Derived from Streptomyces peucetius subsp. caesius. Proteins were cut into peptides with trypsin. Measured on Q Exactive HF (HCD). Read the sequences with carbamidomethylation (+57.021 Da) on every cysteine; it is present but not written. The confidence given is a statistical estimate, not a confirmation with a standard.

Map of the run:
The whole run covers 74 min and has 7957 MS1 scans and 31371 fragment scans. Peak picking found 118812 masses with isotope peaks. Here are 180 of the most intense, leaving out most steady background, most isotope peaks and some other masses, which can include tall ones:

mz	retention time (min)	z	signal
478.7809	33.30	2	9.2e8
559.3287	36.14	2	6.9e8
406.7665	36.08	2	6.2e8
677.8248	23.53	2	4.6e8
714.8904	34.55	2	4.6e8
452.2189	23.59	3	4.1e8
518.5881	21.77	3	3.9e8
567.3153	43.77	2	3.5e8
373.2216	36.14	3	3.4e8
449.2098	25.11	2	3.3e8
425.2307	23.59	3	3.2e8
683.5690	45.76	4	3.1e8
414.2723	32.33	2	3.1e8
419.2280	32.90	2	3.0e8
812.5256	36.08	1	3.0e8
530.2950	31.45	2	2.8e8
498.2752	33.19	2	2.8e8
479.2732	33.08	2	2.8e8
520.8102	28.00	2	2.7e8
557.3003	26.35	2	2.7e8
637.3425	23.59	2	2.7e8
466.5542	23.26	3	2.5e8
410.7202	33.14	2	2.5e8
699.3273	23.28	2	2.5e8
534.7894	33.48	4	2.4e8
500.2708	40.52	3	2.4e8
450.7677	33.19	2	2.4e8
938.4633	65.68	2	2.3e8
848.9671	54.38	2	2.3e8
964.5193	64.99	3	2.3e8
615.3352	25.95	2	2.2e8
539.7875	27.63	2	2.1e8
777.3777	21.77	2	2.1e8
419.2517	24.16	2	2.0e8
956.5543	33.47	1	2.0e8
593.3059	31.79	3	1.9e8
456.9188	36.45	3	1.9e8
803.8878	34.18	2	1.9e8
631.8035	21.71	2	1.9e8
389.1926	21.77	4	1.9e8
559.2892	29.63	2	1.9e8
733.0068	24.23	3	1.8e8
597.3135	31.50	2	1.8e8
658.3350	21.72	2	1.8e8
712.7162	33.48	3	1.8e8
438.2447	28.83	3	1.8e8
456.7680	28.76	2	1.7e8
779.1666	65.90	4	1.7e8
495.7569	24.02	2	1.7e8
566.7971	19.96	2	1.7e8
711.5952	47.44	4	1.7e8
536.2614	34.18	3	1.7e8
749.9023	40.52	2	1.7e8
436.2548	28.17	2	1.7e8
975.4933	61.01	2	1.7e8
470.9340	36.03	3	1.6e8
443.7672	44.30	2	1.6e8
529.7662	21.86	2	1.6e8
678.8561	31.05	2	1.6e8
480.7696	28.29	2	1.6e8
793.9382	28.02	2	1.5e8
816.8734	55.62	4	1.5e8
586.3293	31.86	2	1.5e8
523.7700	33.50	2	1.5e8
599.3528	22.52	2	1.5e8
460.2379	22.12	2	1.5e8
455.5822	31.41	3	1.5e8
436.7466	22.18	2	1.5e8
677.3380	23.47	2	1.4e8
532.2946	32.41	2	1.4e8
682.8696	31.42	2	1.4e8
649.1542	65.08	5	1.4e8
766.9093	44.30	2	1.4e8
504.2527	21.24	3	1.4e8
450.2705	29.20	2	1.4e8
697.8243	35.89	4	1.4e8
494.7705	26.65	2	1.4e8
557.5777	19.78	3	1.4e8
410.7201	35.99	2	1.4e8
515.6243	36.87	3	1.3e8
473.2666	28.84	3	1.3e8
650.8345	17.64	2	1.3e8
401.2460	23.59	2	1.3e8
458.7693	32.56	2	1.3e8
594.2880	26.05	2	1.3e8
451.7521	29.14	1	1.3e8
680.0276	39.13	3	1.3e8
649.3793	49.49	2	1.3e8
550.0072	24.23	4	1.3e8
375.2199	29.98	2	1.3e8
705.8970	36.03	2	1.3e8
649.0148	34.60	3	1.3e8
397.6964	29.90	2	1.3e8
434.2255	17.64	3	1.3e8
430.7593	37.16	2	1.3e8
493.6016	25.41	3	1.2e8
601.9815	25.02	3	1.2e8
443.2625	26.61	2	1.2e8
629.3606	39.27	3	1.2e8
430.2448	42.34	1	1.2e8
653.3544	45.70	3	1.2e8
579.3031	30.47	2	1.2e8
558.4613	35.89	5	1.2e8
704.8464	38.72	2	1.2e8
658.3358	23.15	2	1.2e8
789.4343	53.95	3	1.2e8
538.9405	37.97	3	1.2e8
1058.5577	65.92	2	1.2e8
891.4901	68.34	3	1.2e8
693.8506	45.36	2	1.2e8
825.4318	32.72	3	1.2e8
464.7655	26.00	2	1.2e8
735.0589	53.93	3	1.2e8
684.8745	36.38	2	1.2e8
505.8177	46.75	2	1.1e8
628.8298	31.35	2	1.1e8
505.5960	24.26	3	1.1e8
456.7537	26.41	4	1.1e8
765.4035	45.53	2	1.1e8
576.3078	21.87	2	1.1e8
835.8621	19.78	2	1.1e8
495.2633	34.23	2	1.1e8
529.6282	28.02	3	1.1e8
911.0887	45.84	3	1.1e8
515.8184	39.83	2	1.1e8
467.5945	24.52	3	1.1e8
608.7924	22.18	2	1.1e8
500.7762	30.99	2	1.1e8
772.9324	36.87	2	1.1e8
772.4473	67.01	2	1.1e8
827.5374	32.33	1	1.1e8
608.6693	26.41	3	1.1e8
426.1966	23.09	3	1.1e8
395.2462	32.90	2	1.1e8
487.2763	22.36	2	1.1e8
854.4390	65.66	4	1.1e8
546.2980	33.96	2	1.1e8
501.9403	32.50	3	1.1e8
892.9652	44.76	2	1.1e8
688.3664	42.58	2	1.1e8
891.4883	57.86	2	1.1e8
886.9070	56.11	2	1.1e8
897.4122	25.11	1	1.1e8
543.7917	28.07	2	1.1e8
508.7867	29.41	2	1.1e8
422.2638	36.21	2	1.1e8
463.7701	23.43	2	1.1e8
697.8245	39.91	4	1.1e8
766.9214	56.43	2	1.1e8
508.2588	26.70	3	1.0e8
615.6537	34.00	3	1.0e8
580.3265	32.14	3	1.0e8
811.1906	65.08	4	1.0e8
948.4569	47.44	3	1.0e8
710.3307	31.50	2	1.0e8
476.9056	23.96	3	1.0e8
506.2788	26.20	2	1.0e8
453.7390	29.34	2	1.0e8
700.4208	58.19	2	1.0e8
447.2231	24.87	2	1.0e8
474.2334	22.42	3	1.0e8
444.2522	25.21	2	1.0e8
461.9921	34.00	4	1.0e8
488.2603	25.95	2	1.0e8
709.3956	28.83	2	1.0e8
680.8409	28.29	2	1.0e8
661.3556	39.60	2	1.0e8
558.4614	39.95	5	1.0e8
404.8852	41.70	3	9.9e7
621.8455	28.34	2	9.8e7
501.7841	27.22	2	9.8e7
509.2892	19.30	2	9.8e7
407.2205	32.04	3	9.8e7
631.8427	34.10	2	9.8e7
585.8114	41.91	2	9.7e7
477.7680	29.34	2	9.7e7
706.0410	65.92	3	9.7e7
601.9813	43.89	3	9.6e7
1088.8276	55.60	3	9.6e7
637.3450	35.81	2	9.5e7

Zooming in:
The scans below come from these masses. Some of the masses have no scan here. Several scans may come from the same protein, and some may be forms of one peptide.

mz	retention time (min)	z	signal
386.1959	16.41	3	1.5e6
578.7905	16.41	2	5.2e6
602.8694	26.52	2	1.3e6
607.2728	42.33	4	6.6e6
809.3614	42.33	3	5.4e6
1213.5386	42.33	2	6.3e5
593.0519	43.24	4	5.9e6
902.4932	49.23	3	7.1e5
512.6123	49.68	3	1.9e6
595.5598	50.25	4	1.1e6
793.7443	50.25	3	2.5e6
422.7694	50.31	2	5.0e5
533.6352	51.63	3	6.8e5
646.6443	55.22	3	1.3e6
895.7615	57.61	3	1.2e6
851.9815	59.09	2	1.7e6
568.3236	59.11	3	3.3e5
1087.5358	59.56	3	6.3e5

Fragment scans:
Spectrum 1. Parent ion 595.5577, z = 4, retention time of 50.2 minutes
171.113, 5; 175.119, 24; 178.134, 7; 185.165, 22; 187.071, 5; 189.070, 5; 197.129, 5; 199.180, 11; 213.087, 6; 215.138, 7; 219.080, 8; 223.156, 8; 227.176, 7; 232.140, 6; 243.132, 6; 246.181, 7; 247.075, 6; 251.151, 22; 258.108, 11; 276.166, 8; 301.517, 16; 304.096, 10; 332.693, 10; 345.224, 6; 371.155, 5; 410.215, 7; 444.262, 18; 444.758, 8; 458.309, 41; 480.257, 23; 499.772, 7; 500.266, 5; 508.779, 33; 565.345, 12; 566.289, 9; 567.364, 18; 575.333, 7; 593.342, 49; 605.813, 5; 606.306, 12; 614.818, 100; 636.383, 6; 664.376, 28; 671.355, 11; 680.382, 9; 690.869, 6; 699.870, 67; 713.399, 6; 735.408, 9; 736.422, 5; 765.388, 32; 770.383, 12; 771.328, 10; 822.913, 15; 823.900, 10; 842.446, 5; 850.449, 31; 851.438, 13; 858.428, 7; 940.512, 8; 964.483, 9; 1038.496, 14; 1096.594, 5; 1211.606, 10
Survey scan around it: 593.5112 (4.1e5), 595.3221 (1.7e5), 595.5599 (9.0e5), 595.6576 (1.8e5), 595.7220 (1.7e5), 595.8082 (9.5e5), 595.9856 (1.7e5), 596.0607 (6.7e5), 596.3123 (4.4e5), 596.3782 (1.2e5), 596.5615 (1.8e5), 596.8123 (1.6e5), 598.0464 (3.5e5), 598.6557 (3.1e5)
Proposed peptide: HLTAGLAADMGLPDESRADLLGR (prob. 0.99)
Peak assignments:
y11++	614.82
y13++	699.87
b6	593.34
y4	458.31
y9++	508.78
y14++	765.39
b9	850.45
b7	664.38
y1	175.12
b5	480.26
b2	251.15
y8++	444.26
y15++	822.91
b11	1038.50
a6	565.35
y11-NH3++	606.31
AAD internal	258.11
y12++	671.36
LL-CO internal	199.18
b7++	332.69
y11-NH3	1211.61
DMG internal	304.10
y10++	566.29
b8	735.41
a2	223.16
DM-CO internal	219.08
LT internal	215.14
y11+++	410.22
b6-H2O	575.33
LL internal	227.18
y9-H2O++	499.77
y16++	858.43
y3	345.22
PD internal	213.09
y13-H2O++	690.87
a7	636.38
y2	232.14
DM internal	247.08
AD internal	187.07
y11-H2O++	605.81
GL internal	171.11
y9-NH3++	500.27
MG internal	189.07
LT-H2O internal	197.13

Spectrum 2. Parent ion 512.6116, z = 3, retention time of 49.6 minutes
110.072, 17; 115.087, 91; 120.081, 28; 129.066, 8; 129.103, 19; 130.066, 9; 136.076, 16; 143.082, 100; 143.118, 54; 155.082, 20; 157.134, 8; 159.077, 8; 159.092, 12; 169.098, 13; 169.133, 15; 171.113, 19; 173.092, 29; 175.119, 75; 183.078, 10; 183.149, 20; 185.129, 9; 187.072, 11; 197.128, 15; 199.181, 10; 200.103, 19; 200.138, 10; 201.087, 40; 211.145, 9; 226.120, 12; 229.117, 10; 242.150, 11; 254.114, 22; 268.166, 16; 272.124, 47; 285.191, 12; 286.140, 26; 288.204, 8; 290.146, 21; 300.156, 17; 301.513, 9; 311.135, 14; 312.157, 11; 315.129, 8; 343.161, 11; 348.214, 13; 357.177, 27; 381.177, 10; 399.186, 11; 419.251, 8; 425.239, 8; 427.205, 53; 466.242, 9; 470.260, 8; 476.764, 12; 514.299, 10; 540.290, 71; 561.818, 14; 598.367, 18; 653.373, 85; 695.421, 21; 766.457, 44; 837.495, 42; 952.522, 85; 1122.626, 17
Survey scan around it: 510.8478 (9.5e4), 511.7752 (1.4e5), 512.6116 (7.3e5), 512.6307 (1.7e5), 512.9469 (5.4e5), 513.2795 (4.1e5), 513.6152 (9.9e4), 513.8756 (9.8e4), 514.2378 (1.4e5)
Proposed peptide: AAEAAGIDALLLHDR (prob. 0.99)
Peak assignments:
b2	143.08
a2	115.09
y5	653.37
y8	952.52
y1	175.12
y4	540.29
GI-CO internal	143.12
y3	427.21
b3	272.12
y6	766.46
y7	837.50
AE internal	201.09
AE-CO internal	173.09
AGID internal	357.18
GID internal	286.14
b3-H2O	254.11
y2	290.15
GI internal	171.11
AAG internal	200.10
imm(H)	110.07
IDA internal	300.16
y10	1122.63
y10++	561.82
y8++	476.76
AGI internal	242.15
DA internal	187.07
b4	343.16
AE-H2O internal	183.08
ID internal	229.12
AL internal	185.13
y7++	419.25
DA-CO internal	159.08
AG internal	129.07
AL-CO internal	157.13

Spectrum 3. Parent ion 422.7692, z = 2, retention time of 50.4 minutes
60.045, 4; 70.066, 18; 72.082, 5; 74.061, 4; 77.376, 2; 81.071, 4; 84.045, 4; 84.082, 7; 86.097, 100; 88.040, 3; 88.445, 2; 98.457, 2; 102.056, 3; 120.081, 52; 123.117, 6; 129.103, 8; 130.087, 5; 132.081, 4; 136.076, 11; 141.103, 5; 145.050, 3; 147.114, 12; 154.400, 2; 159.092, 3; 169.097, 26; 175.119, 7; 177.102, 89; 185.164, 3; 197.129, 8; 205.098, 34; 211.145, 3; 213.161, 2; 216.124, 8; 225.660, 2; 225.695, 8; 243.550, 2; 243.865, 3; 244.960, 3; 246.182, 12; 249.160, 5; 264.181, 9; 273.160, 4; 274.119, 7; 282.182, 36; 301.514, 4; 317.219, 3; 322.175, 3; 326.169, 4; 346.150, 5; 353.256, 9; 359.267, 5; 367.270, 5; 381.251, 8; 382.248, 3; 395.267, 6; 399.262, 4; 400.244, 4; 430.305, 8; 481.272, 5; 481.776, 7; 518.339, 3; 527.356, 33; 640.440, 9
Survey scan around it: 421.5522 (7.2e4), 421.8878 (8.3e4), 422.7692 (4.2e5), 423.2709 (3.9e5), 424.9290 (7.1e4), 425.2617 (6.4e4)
Proposed peptide: GFLPAIVK (prob. 0.99)
Peak assignments:
imm(L/I)	86.10
a2	177.10
imm(F)	120.08
LPA internal	282.18
b2	205.10
y5	527.36
PA internal	169.10
imm(P)	70.07
y2	246.18
y1	147.11
y5++	264.18
y6	640.44
y4	430.31
y1-H2O	129.10
PAIV internal	381.25
imm(K-NH3)	84.08
LPAI internal	395.27
imm(V)	72.08
y1-NH3	130.09
PA-CO internal	141.10
y3	359.27
IV-CO internal	185.16
LP internal	211.15
IV internal	213.16

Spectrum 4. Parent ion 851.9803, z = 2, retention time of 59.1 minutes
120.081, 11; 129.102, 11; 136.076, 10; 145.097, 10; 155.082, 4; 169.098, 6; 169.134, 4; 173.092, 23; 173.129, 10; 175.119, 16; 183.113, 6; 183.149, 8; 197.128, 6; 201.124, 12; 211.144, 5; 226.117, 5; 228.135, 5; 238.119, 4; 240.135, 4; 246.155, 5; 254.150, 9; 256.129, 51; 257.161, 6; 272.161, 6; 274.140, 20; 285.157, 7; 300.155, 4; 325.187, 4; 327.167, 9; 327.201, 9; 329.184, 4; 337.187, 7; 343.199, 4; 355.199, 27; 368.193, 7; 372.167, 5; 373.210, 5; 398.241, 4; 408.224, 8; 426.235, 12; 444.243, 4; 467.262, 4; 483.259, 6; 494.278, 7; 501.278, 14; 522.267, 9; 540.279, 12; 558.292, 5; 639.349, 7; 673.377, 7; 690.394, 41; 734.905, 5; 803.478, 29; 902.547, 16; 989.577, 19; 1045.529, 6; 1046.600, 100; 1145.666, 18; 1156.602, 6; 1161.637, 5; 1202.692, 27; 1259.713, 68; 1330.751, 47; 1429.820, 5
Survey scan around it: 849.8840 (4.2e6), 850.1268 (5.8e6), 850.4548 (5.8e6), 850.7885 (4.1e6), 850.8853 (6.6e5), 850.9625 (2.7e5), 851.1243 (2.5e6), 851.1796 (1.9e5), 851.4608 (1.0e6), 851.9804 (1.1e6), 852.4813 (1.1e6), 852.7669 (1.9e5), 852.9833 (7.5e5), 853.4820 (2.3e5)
Proposed peptide: TATVAGGVGSVLPVFTAR (prob. 0.99)
Peak assignments:
y10	1046.60
y13	1259.71
b3-H2O	256.13
y14	1330.75
y6	690.39
y7	803.48
b4-H2O	355.20
y12	1202.69
b2	173.09
b3	274.14
y9	989.58
y11	1145.67
y8	902.55
y1	175.12
TV internal	201.12
b7-H2O	540.28
b5-H2O	426.24
imm(F)	120.08
a2	145.10
TV-CO internal	173.13
ATV-H2O internal	254.15
LP-CO internal	183.15
b8-H2O	639.35
y4	494.28
VAGG internal	285.16
ATV internal	272.16
PV internal	197.13
TV-H2O internal	183.11
b6-H2O	483.26
VAG internal	228.14
y2	246.16
b7	558.29
y15	1429.82
b4	373.21
LP internal	211.14
b2-H2O	155.08
ATVA internal	343.20
TVAG internal	329.18
b5	444.24
PV-CO internal	169.13

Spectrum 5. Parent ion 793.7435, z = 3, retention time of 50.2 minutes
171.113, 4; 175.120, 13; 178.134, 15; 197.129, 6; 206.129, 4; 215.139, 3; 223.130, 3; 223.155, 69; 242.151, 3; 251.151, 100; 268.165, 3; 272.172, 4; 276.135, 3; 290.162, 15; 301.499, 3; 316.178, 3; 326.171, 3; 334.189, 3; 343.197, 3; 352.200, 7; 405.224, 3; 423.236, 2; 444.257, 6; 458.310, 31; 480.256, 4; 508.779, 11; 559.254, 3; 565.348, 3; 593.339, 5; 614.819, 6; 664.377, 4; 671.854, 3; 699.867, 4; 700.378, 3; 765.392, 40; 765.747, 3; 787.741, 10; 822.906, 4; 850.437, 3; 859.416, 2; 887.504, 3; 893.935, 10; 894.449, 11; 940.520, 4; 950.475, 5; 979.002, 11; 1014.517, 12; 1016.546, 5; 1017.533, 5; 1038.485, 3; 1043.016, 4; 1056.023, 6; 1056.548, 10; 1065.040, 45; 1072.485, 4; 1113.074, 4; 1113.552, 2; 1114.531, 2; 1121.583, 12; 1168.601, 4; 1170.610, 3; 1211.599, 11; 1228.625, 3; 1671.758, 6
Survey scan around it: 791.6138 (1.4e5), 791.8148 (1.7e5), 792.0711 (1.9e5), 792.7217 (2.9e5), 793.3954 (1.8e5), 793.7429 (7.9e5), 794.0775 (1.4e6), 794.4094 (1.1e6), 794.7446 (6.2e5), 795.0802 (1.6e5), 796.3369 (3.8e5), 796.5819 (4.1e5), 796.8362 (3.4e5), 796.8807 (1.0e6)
The same neutral mass as scan 1, at another charge and at about the same time. Shared peaks include scan 1's y1, y4, y8++, y9++, y11++, y13++, y14++ and y15++.
Proposed peptide: HLTAGLAADMGLPDESRADLLGR (prob. 0.99)
Peak assignments:
b2	251.15
a2	223.16
y21++	1065.04
y14++	765.39
y4	458.31
y1	175.12
y22++	1121.58
y20++	1014.52
y9++	508.78
y19++	979.00
y11-NH3	1211.60
precursor-H2O+++	787.74
y17++	893.94
b3	352.20
LT-H2O internal	197.13
y21-H2O++	1056.02
y8++	444.26
y11++	614.82
y9	1016.55
b6	593.34
y18++	950.48
b5	480.26
GL internal	171.11
y22-NH3++	1113.07
b7	664.38
y13++	699.87
y15++	822.91
LTAG internal	343.20
y11	1228.63
a6	565.35
b9	850.44
AGL internal	242.15
LPD internal	326.17
b3-H2O	334.19
GLP internal	268.17
y8	887.50
LT internal	215.14
b4-H2O	405.22
b17-H2O++	859.42
y10-H2O	1113.55
y10-NH3	1114.53
b4	423.24

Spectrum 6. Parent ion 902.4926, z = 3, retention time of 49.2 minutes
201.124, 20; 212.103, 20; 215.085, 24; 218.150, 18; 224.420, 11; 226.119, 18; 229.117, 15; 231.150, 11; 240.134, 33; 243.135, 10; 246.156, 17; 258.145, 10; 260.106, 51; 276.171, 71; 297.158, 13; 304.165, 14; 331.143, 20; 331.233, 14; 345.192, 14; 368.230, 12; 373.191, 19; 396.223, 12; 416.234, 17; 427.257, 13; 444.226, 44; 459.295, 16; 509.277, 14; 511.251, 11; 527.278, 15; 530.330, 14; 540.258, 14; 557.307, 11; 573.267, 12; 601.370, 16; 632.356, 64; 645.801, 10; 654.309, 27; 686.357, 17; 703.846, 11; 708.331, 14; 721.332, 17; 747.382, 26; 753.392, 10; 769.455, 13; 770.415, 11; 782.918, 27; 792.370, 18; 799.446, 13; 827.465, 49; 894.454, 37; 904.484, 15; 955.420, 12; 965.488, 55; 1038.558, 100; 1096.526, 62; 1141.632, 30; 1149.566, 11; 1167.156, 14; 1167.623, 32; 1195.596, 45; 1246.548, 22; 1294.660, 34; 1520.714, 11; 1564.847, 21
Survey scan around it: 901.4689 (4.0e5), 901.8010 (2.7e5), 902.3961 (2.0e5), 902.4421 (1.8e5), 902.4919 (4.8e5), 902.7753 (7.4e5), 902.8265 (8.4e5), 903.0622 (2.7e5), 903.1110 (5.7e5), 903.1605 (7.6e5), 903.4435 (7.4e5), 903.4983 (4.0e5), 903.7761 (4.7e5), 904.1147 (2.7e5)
Proposed peptide: GAMIAIELVKDPATKEPNPEAAGALAK (prob. 0.99)
Peak assignments:
y11	1038.56
b3	260.11
y9	827.47
b5	444.23
y12	1167.62
b11	1141.63
y16++	782.92
y16	1564.85
y2-NH3	201.12
b4	373.19
y2	218.15
b7	686.36
a5	416.23
y7	601.37
y5	459.30
y18++	904.48
y6	530.33
y23++	1167.16
y3	331.23
b8	799.45
IAIE internal	427.26
b6	557.31

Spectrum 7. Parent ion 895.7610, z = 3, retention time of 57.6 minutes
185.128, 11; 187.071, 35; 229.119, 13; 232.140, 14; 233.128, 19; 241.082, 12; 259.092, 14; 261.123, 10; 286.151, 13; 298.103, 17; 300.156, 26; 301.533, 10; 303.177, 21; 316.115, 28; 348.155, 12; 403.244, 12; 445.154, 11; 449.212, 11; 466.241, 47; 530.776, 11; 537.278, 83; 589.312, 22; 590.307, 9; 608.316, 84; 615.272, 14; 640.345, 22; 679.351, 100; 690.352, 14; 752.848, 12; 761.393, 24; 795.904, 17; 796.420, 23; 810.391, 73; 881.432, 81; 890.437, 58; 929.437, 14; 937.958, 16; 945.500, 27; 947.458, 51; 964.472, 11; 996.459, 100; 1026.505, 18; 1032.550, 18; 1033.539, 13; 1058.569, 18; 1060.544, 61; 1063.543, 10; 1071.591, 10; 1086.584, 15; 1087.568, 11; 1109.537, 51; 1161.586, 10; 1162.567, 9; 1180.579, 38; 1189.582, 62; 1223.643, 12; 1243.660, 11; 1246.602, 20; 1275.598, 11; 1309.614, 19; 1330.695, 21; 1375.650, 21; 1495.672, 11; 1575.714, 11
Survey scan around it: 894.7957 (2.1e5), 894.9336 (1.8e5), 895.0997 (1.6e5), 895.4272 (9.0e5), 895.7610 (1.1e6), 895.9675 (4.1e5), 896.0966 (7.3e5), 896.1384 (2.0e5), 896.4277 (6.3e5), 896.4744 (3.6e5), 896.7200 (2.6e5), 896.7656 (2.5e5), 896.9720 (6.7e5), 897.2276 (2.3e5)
Proposed peptide: RVFGETAEGLEGEEALDAMAAAYQR with an M+1 precursor (prob. 0.99)
Peak assignments:
y6	679.35
y9	996.46
y5	608.32
y4	537.28
y8	881.43
y7	810.39
b11	1189.58
b10	1060.54
b8	890.44
y10	1109.54
b9	947.46
y3	466.24
y11	1180.58
GE internal	187.07
EGE internal	316.12
EGL internal	300.16
b7	761.39
b5	589.31
y2	303.18
b13	1375.65
b12	1246.60
y12	1309.61
a10	1032.55
EGE-H2O internal	298.10
b6	690.35
EE internal	259.09
b9-H2O	929.44
y2-NH3	286.15
LD internal	229.12
b14++	752.85
b3	403.24
EE-H2O internal	241.08
y14	1495.67
b15	1575.71
b10++	530.78
EGEE internal	445.15
y3-NH3	449.21
AL internal	185.13
a11	1161.59
y11-H2O	1162.57

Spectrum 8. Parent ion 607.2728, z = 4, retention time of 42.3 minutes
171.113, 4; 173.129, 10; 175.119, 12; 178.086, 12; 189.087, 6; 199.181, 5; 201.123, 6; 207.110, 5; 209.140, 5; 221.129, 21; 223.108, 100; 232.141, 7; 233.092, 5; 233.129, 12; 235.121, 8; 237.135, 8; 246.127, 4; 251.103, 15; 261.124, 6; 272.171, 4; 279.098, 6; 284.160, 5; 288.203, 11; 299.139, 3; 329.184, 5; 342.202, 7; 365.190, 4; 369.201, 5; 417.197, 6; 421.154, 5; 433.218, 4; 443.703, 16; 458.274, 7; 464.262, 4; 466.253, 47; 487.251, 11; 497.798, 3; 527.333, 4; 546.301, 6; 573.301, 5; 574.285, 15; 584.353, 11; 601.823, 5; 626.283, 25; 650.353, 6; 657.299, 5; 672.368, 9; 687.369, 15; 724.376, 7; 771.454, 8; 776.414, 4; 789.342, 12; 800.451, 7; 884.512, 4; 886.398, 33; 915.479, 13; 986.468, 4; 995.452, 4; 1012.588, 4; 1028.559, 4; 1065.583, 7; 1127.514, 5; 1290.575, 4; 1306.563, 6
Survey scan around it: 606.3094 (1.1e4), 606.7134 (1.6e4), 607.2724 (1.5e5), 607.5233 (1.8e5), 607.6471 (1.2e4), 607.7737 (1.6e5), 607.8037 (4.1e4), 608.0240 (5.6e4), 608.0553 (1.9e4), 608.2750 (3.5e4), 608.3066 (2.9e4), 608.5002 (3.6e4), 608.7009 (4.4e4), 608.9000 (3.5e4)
Proposed peptide: SYYDQGAVHVSFADPYCPHGR (prob. 0.90)
Peak assignments:
a2	223.11
y4	466.25
y7	886.40
y5	626.28
y7++	443.70
b2	251.10
PY-CO internal	233.13
y6	789.34
y1	175.12
PH internal	235.12
VH internal	237.14
y2	232.14
PY internal	261.12
y11	1306.56
YD internal	279.10
b2-H2O	233.09
PYC internal	421.15
y3	369.20
VH-CO internal	209.14
AV internal	171.11

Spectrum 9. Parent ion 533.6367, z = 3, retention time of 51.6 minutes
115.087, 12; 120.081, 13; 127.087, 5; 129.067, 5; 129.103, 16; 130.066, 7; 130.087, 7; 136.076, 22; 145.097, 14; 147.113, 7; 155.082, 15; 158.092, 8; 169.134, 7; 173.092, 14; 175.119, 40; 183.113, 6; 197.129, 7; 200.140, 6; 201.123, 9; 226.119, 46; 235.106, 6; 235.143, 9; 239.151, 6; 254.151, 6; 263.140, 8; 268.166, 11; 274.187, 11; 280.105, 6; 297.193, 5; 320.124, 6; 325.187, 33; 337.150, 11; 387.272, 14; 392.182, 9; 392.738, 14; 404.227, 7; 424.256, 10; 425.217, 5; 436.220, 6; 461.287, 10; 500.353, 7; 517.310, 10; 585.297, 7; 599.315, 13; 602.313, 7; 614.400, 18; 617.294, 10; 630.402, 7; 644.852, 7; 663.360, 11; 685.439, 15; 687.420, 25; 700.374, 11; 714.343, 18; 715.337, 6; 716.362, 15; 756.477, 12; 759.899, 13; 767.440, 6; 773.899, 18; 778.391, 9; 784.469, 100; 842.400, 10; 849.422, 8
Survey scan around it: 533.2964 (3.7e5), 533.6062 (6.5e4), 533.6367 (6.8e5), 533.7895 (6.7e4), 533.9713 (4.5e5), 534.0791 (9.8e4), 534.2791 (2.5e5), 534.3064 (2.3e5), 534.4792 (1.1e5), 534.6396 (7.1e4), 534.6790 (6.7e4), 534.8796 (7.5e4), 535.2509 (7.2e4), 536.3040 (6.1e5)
Proposed peptide: VYEPQVVPGLLQTR (prob. 0.99)
Peak assignments:
y7	784.47
y1	175.12
PQV internal	325.19
y6	687.42
imm(Y)	136.08
b6	716.36
y7++	392.74
PGL internal	268.17
PQVV internal	424.26
y4	517.31
b5	617.29
a2	235.14
b3	392.18
b2	263.14
y1-NH3	158.09
y3	404.23
y7-NH3	767.44
VPG internal	254.15

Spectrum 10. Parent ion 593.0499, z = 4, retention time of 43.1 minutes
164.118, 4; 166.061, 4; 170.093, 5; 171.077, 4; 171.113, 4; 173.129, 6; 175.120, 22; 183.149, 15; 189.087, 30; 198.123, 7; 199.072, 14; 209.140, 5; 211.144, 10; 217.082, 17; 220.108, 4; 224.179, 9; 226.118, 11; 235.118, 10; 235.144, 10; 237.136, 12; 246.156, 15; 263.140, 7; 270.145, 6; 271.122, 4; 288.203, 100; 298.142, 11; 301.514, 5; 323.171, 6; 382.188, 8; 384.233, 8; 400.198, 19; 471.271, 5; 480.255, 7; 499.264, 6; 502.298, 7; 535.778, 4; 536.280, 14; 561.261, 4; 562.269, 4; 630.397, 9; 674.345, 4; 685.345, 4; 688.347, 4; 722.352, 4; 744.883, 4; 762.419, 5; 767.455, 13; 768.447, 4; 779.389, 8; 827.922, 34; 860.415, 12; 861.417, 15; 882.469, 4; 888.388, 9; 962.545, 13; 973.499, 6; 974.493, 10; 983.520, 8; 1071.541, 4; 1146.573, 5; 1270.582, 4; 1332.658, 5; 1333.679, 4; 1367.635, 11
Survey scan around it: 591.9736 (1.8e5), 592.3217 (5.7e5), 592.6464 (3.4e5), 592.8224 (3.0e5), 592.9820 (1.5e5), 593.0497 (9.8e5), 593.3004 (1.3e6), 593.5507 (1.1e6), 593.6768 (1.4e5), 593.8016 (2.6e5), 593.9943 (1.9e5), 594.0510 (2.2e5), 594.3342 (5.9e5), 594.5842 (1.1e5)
Proposed peptide: DTVYVHPPQWYTDHKVDLR (prob. 0.99)
Peak assignments:
y2	288.20
y13++	827.92
a2	189.09
y1	175.12
YVH internal	400.20
b2	217.08
b2-H2O	199.07
y6	767.46
VH internal	237.14
PQ internal	226.12
b3-H2O	298.14
VY-CO internal	235.14
HP internal	235.12
y5	630.40
y6++	384.23
y12++	779.39
y8	983.52
PQ-CO internal	198.12
y4	502.30
DHKV internal	480.26
VY internal	263.14
VYVH internal	499.26
PPQ internal	323.17
VH-CO internal	209.14
y9	1146.57
y10	1332.66
y16+++	685.35
y7	882.47
y11-NH3++	722.35

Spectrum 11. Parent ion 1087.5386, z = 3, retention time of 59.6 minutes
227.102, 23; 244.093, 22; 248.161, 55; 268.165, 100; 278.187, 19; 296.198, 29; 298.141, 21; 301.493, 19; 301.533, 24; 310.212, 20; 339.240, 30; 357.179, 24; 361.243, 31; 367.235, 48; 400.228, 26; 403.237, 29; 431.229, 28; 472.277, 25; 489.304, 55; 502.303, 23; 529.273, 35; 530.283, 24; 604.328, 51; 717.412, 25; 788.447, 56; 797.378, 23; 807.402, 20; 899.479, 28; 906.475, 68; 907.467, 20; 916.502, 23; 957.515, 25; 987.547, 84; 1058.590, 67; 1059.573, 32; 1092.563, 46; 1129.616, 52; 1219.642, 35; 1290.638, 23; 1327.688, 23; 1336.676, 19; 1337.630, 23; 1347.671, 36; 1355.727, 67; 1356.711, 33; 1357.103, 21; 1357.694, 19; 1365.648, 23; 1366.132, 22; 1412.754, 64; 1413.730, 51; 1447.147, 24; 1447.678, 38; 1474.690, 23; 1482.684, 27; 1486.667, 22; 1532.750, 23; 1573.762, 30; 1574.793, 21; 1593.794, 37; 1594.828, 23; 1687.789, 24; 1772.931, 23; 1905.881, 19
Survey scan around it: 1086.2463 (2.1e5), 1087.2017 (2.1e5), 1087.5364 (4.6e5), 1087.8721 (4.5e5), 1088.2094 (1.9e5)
Proposed peptide: VPVAYGYRWPTGPENCGPEAAAQAIDQITK with an M+1 precursor (prob. 0.85); alternatively VPVAYGYRWPTGPEN(deam)CGPEAAAQAIDQITK (prob. 0.10)
Either deamidation, or the instrument picked a heavier isotope.
Peak assignments for the first candidate:
PVA internal	268.17
y9	987.55
b8	906.48
y13	1355.73
y10	1058.59
y14	1412.75
y7	788.45
y2	248.16
y4	489.30
y11	1129.62
y5	604.33
b4	367.24
b9	1092.56
b12	1347.67
y3	361.24
a4	339.24
b14	1573.76
b3	296.20
PVAY internal	431.23
y8-NH3	899.48
y27++	1482.68
y6	717.41
y4-NH3	472.28
PE internal	227.10
b11	1290.64
y8	916.50
y25++	1365.65
EN internal	244.09
PEA internal	298.14
b3-H2O	278.19

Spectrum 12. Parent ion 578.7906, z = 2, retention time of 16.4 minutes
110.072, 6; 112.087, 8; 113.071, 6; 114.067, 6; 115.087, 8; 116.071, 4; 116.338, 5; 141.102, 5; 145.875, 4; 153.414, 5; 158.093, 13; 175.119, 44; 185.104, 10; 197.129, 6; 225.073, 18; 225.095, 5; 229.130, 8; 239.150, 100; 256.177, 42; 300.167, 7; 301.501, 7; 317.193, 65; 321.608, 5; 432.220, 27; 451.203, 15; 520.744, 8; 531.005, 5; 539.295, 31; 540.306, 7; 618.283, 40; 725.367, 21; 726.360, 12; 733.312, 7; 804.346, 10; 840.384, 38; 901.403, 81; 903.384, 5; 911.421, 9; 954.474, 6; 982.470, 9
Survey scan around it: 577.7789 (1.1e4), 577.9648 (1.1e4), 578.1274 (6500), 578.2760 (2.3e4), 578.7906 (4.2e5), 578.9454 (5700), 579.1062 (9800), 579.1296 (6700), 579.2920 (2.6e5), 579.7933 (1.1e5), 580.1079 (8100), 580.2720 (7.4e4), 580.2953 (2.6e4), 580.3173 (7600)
Proposed peptide: VRPADADDAAR (prob. 0.99)
Peak assignments:
b2-NH3	239.15
y9	901.40
y3	317.19
y1	175.12
b2	256.18
y6	618.28
b8	840.38
b5	539.30
y4	432.22
y9++	451.20
y1-NH3	158.09
y8	804.35
b9	911.42
b10	982.47
imm(R-NH3)	112.09
y2-NH3	229.13
y10-NH3++	520.74
y3-NH3	300.17
y7	733.31

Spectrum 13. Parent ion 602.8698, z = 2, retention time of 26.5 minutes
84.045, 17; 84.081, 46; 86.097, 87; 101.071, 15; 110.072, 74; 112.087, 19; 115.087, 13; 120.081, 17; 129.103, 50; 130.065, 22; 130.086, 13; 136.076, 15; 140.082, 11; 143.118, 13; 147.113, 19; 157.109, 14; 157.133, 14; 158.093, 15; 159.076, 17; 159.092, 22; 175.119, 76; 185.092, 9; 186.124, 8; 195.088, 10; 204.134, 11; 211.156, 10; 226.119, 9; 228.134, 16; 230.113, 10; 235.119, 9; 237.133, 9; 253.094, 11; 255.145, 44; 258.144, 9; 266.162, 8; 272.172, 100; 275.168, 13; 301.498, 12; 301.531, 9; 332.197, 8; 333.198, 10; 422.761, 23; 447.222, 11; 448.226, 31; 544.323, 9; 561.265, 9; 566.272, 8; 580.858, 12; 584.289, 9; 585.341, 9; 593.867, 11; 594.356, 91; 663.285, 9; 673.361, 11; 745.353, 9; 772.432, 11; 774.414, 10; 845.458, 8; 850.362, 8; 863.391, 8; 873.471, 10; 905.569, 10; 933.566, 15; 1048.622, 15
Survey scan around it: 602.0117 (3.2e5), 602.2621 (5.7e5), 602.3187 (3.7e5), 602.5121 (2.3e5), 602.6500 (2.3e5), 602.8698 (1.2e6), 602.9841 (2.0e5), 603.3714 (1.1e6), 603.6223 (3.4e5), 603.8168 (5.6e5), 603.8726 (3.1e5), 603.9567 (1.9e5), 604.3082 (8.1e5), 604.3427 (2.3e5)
Proposed peptide: RVGVHLVTAPR (prob. 0.55)
Peak assignments:
y2	272.17
precursor-NH3++	594.36
imm(L/I)	86.10
y1	175.12
imm(H)	110.07
y2-NH3	255.15
b8-H2O++	422.76
imm(R-NH3)	112.09
y10	1048.62
b9	933.57
y1-NH3	158.09
y1-H2O	157.11
b5++	275.17
precursor-H2O++	593.87
a9	905.57
VH internal	237.13
b5-H2O++	266.16

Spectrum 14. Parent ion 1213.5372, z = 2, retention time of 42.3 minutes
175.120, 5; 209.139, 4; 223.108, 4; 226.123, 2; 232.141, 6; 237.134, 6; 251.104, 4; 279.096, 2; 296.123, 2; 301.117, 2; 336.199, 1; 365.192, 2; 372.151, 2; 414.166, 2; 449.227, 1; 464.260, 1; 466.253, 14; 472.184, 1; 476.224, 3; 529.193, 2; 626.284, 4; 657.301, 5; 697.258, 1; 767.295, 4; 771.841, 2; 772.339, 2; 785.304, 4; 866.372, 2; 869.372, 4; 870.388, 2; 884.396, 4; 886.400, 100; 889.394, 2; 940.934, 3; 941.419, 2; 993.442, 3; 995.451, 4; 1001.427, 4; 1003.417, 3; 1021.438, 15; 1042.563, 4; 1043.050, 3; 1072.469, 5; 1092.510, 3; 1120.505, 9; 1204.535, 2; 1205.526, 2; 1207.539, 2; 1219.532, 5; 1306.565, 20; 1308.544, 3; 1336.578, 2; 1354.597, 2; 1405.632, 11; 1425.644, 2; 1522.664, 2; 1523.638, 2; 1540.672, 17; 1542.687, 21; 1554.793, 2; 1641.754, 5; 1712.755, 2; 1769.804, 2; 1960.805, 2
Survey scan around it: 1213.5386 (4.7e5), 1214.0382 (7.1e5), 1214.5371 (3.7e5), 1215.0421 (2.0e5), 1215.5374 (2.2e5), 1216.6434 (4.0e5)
Same neutral mass as scan 8, in a different charge state and at about the same time. Shared peaks include scan 8's b2, y1, y2, y4, y5, y7 and y11.
Proposed peptide: SYYDQGAVHVSFADPYCPHGR (prob. 0.99)
Peak assignments:
y7	886.40
y13	1542.69
y11	1306.57
b14	1540.67
b9	1021.44
y4	466.25
y12	1405.63
b10	1120.51
VH internal	237.13
y2	232.14
y9	1072.47
y10	1219.53
y14	1641.75
y1	175.12
y5	626.28
b2	251.10
a2	223.11
b7	785.30
y8	1001.43
VH-CO internal	209.14
y7-NH3	869.37
b7-H2O	767.30
a9	993.44
y17-NH3++	940.93
a10	1092.51
b11	1207.54
y16	1769.80
b4	529.19
DQGA internal	372.15
b3	414.17
b14-H2O	1522.66
GAVH internal	365.19
b13	1425.64
b17	1960.81
YD internal	279.10
precursor-H2O++	1204.54
b8-H2O	866.37
DQG internal	301.12
b12	1354.60
b14-NH3	1523.64
y4-NH3	449.23

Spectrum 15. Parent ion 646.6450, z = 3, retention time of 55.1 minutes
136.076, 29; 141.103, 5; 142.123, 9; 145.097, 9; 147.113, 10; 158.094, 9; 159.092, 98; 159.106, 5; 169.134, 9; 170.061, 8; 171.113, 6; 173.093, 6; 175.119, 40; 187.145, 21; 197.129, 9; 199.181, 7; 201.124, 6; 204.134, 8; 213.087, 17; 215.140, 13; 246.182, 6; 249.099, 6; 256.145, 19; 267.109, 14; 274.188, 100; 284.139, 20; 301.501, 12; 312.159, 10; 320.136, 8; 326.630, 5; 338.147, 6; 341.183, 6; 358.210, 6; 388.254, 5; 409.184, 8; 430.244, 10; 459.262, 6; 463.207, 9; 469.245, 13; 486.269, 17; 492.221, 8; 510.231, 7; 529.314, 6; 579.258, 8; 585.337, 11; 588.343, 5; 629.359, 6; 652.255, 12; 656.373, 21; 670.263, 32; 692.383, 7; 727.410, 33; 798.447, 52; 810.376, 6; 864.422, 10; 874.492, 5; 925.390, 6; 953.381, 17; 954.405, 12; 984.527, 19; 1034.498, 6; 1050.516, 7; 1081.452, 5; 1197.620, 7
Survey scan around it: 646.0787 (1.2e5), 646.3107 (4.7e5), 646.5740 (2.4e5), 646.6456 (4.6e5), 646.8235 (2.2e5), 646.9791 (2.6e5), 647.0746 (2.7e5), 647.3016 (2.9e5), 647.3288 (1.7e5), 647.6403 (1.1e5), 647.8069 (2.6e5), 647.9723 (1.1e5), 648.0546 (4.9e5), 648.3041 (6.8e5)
Proposed peptide: not identified

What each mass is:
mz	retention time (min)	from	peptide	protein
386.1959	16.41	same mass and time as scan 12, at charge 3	VRPADADDAAR	-
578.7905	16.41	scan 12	VRPADADDAAR	-
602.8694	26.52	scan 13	RVGVHLVTAPR (uncertain)	-
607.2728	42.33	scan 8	SYYDQGAVHVSFADPYCPHGR	-
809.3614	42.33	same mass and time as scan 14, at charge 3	SYYDQGAVHVSFADPYCPHGR	-
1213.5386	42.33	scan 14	SYYDQGAVHVSFADPYCPHGR	-
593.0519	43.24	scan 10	DTVYVHPPQWYTDHKVDLR	-
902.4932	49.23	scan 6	GAMIAIELVKDPATKEPNPEAAGALAK	gabT
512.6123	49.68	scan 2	AAEAAGIDALLLHDR	-
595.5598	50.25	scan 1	HLTAGLAADMGLPDESRADLLGR	-
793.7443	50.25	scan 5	HLTAGLAADMGLPDESRADLLGR	-
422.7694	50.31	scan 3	GFLPAIVK	gabT
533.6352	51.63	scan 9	VYEPQVVPGLLQTR	Helix-turn-helix domain-containing protein (A0ABY6I7K5)
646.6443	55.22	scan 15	not assigned	-
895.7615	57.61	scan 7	RVFGETAEGLEGEEALDAMAAAYQR with an M+1 precursor	-
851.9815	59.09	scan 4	TATVAGGVGSVLPVFTAR	gabT
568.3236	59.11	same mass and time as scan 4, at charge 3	TATVAGGVGSVLPVFTAR	gabT
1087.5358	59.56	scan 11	VPVAYGYRWPTGPENCGPEAAAQAIDQITK with an M+1 precursor	gabT

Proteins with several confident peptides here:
- Scans 3, 4, 6 and 11: 4 peptides of (S)-3-amino-2-methylpropionate transaminase (gabT, A0ABY6ICI4). These scans cover residues 27-44, 184-213, 240-247 and 372-398 of its 444 residues.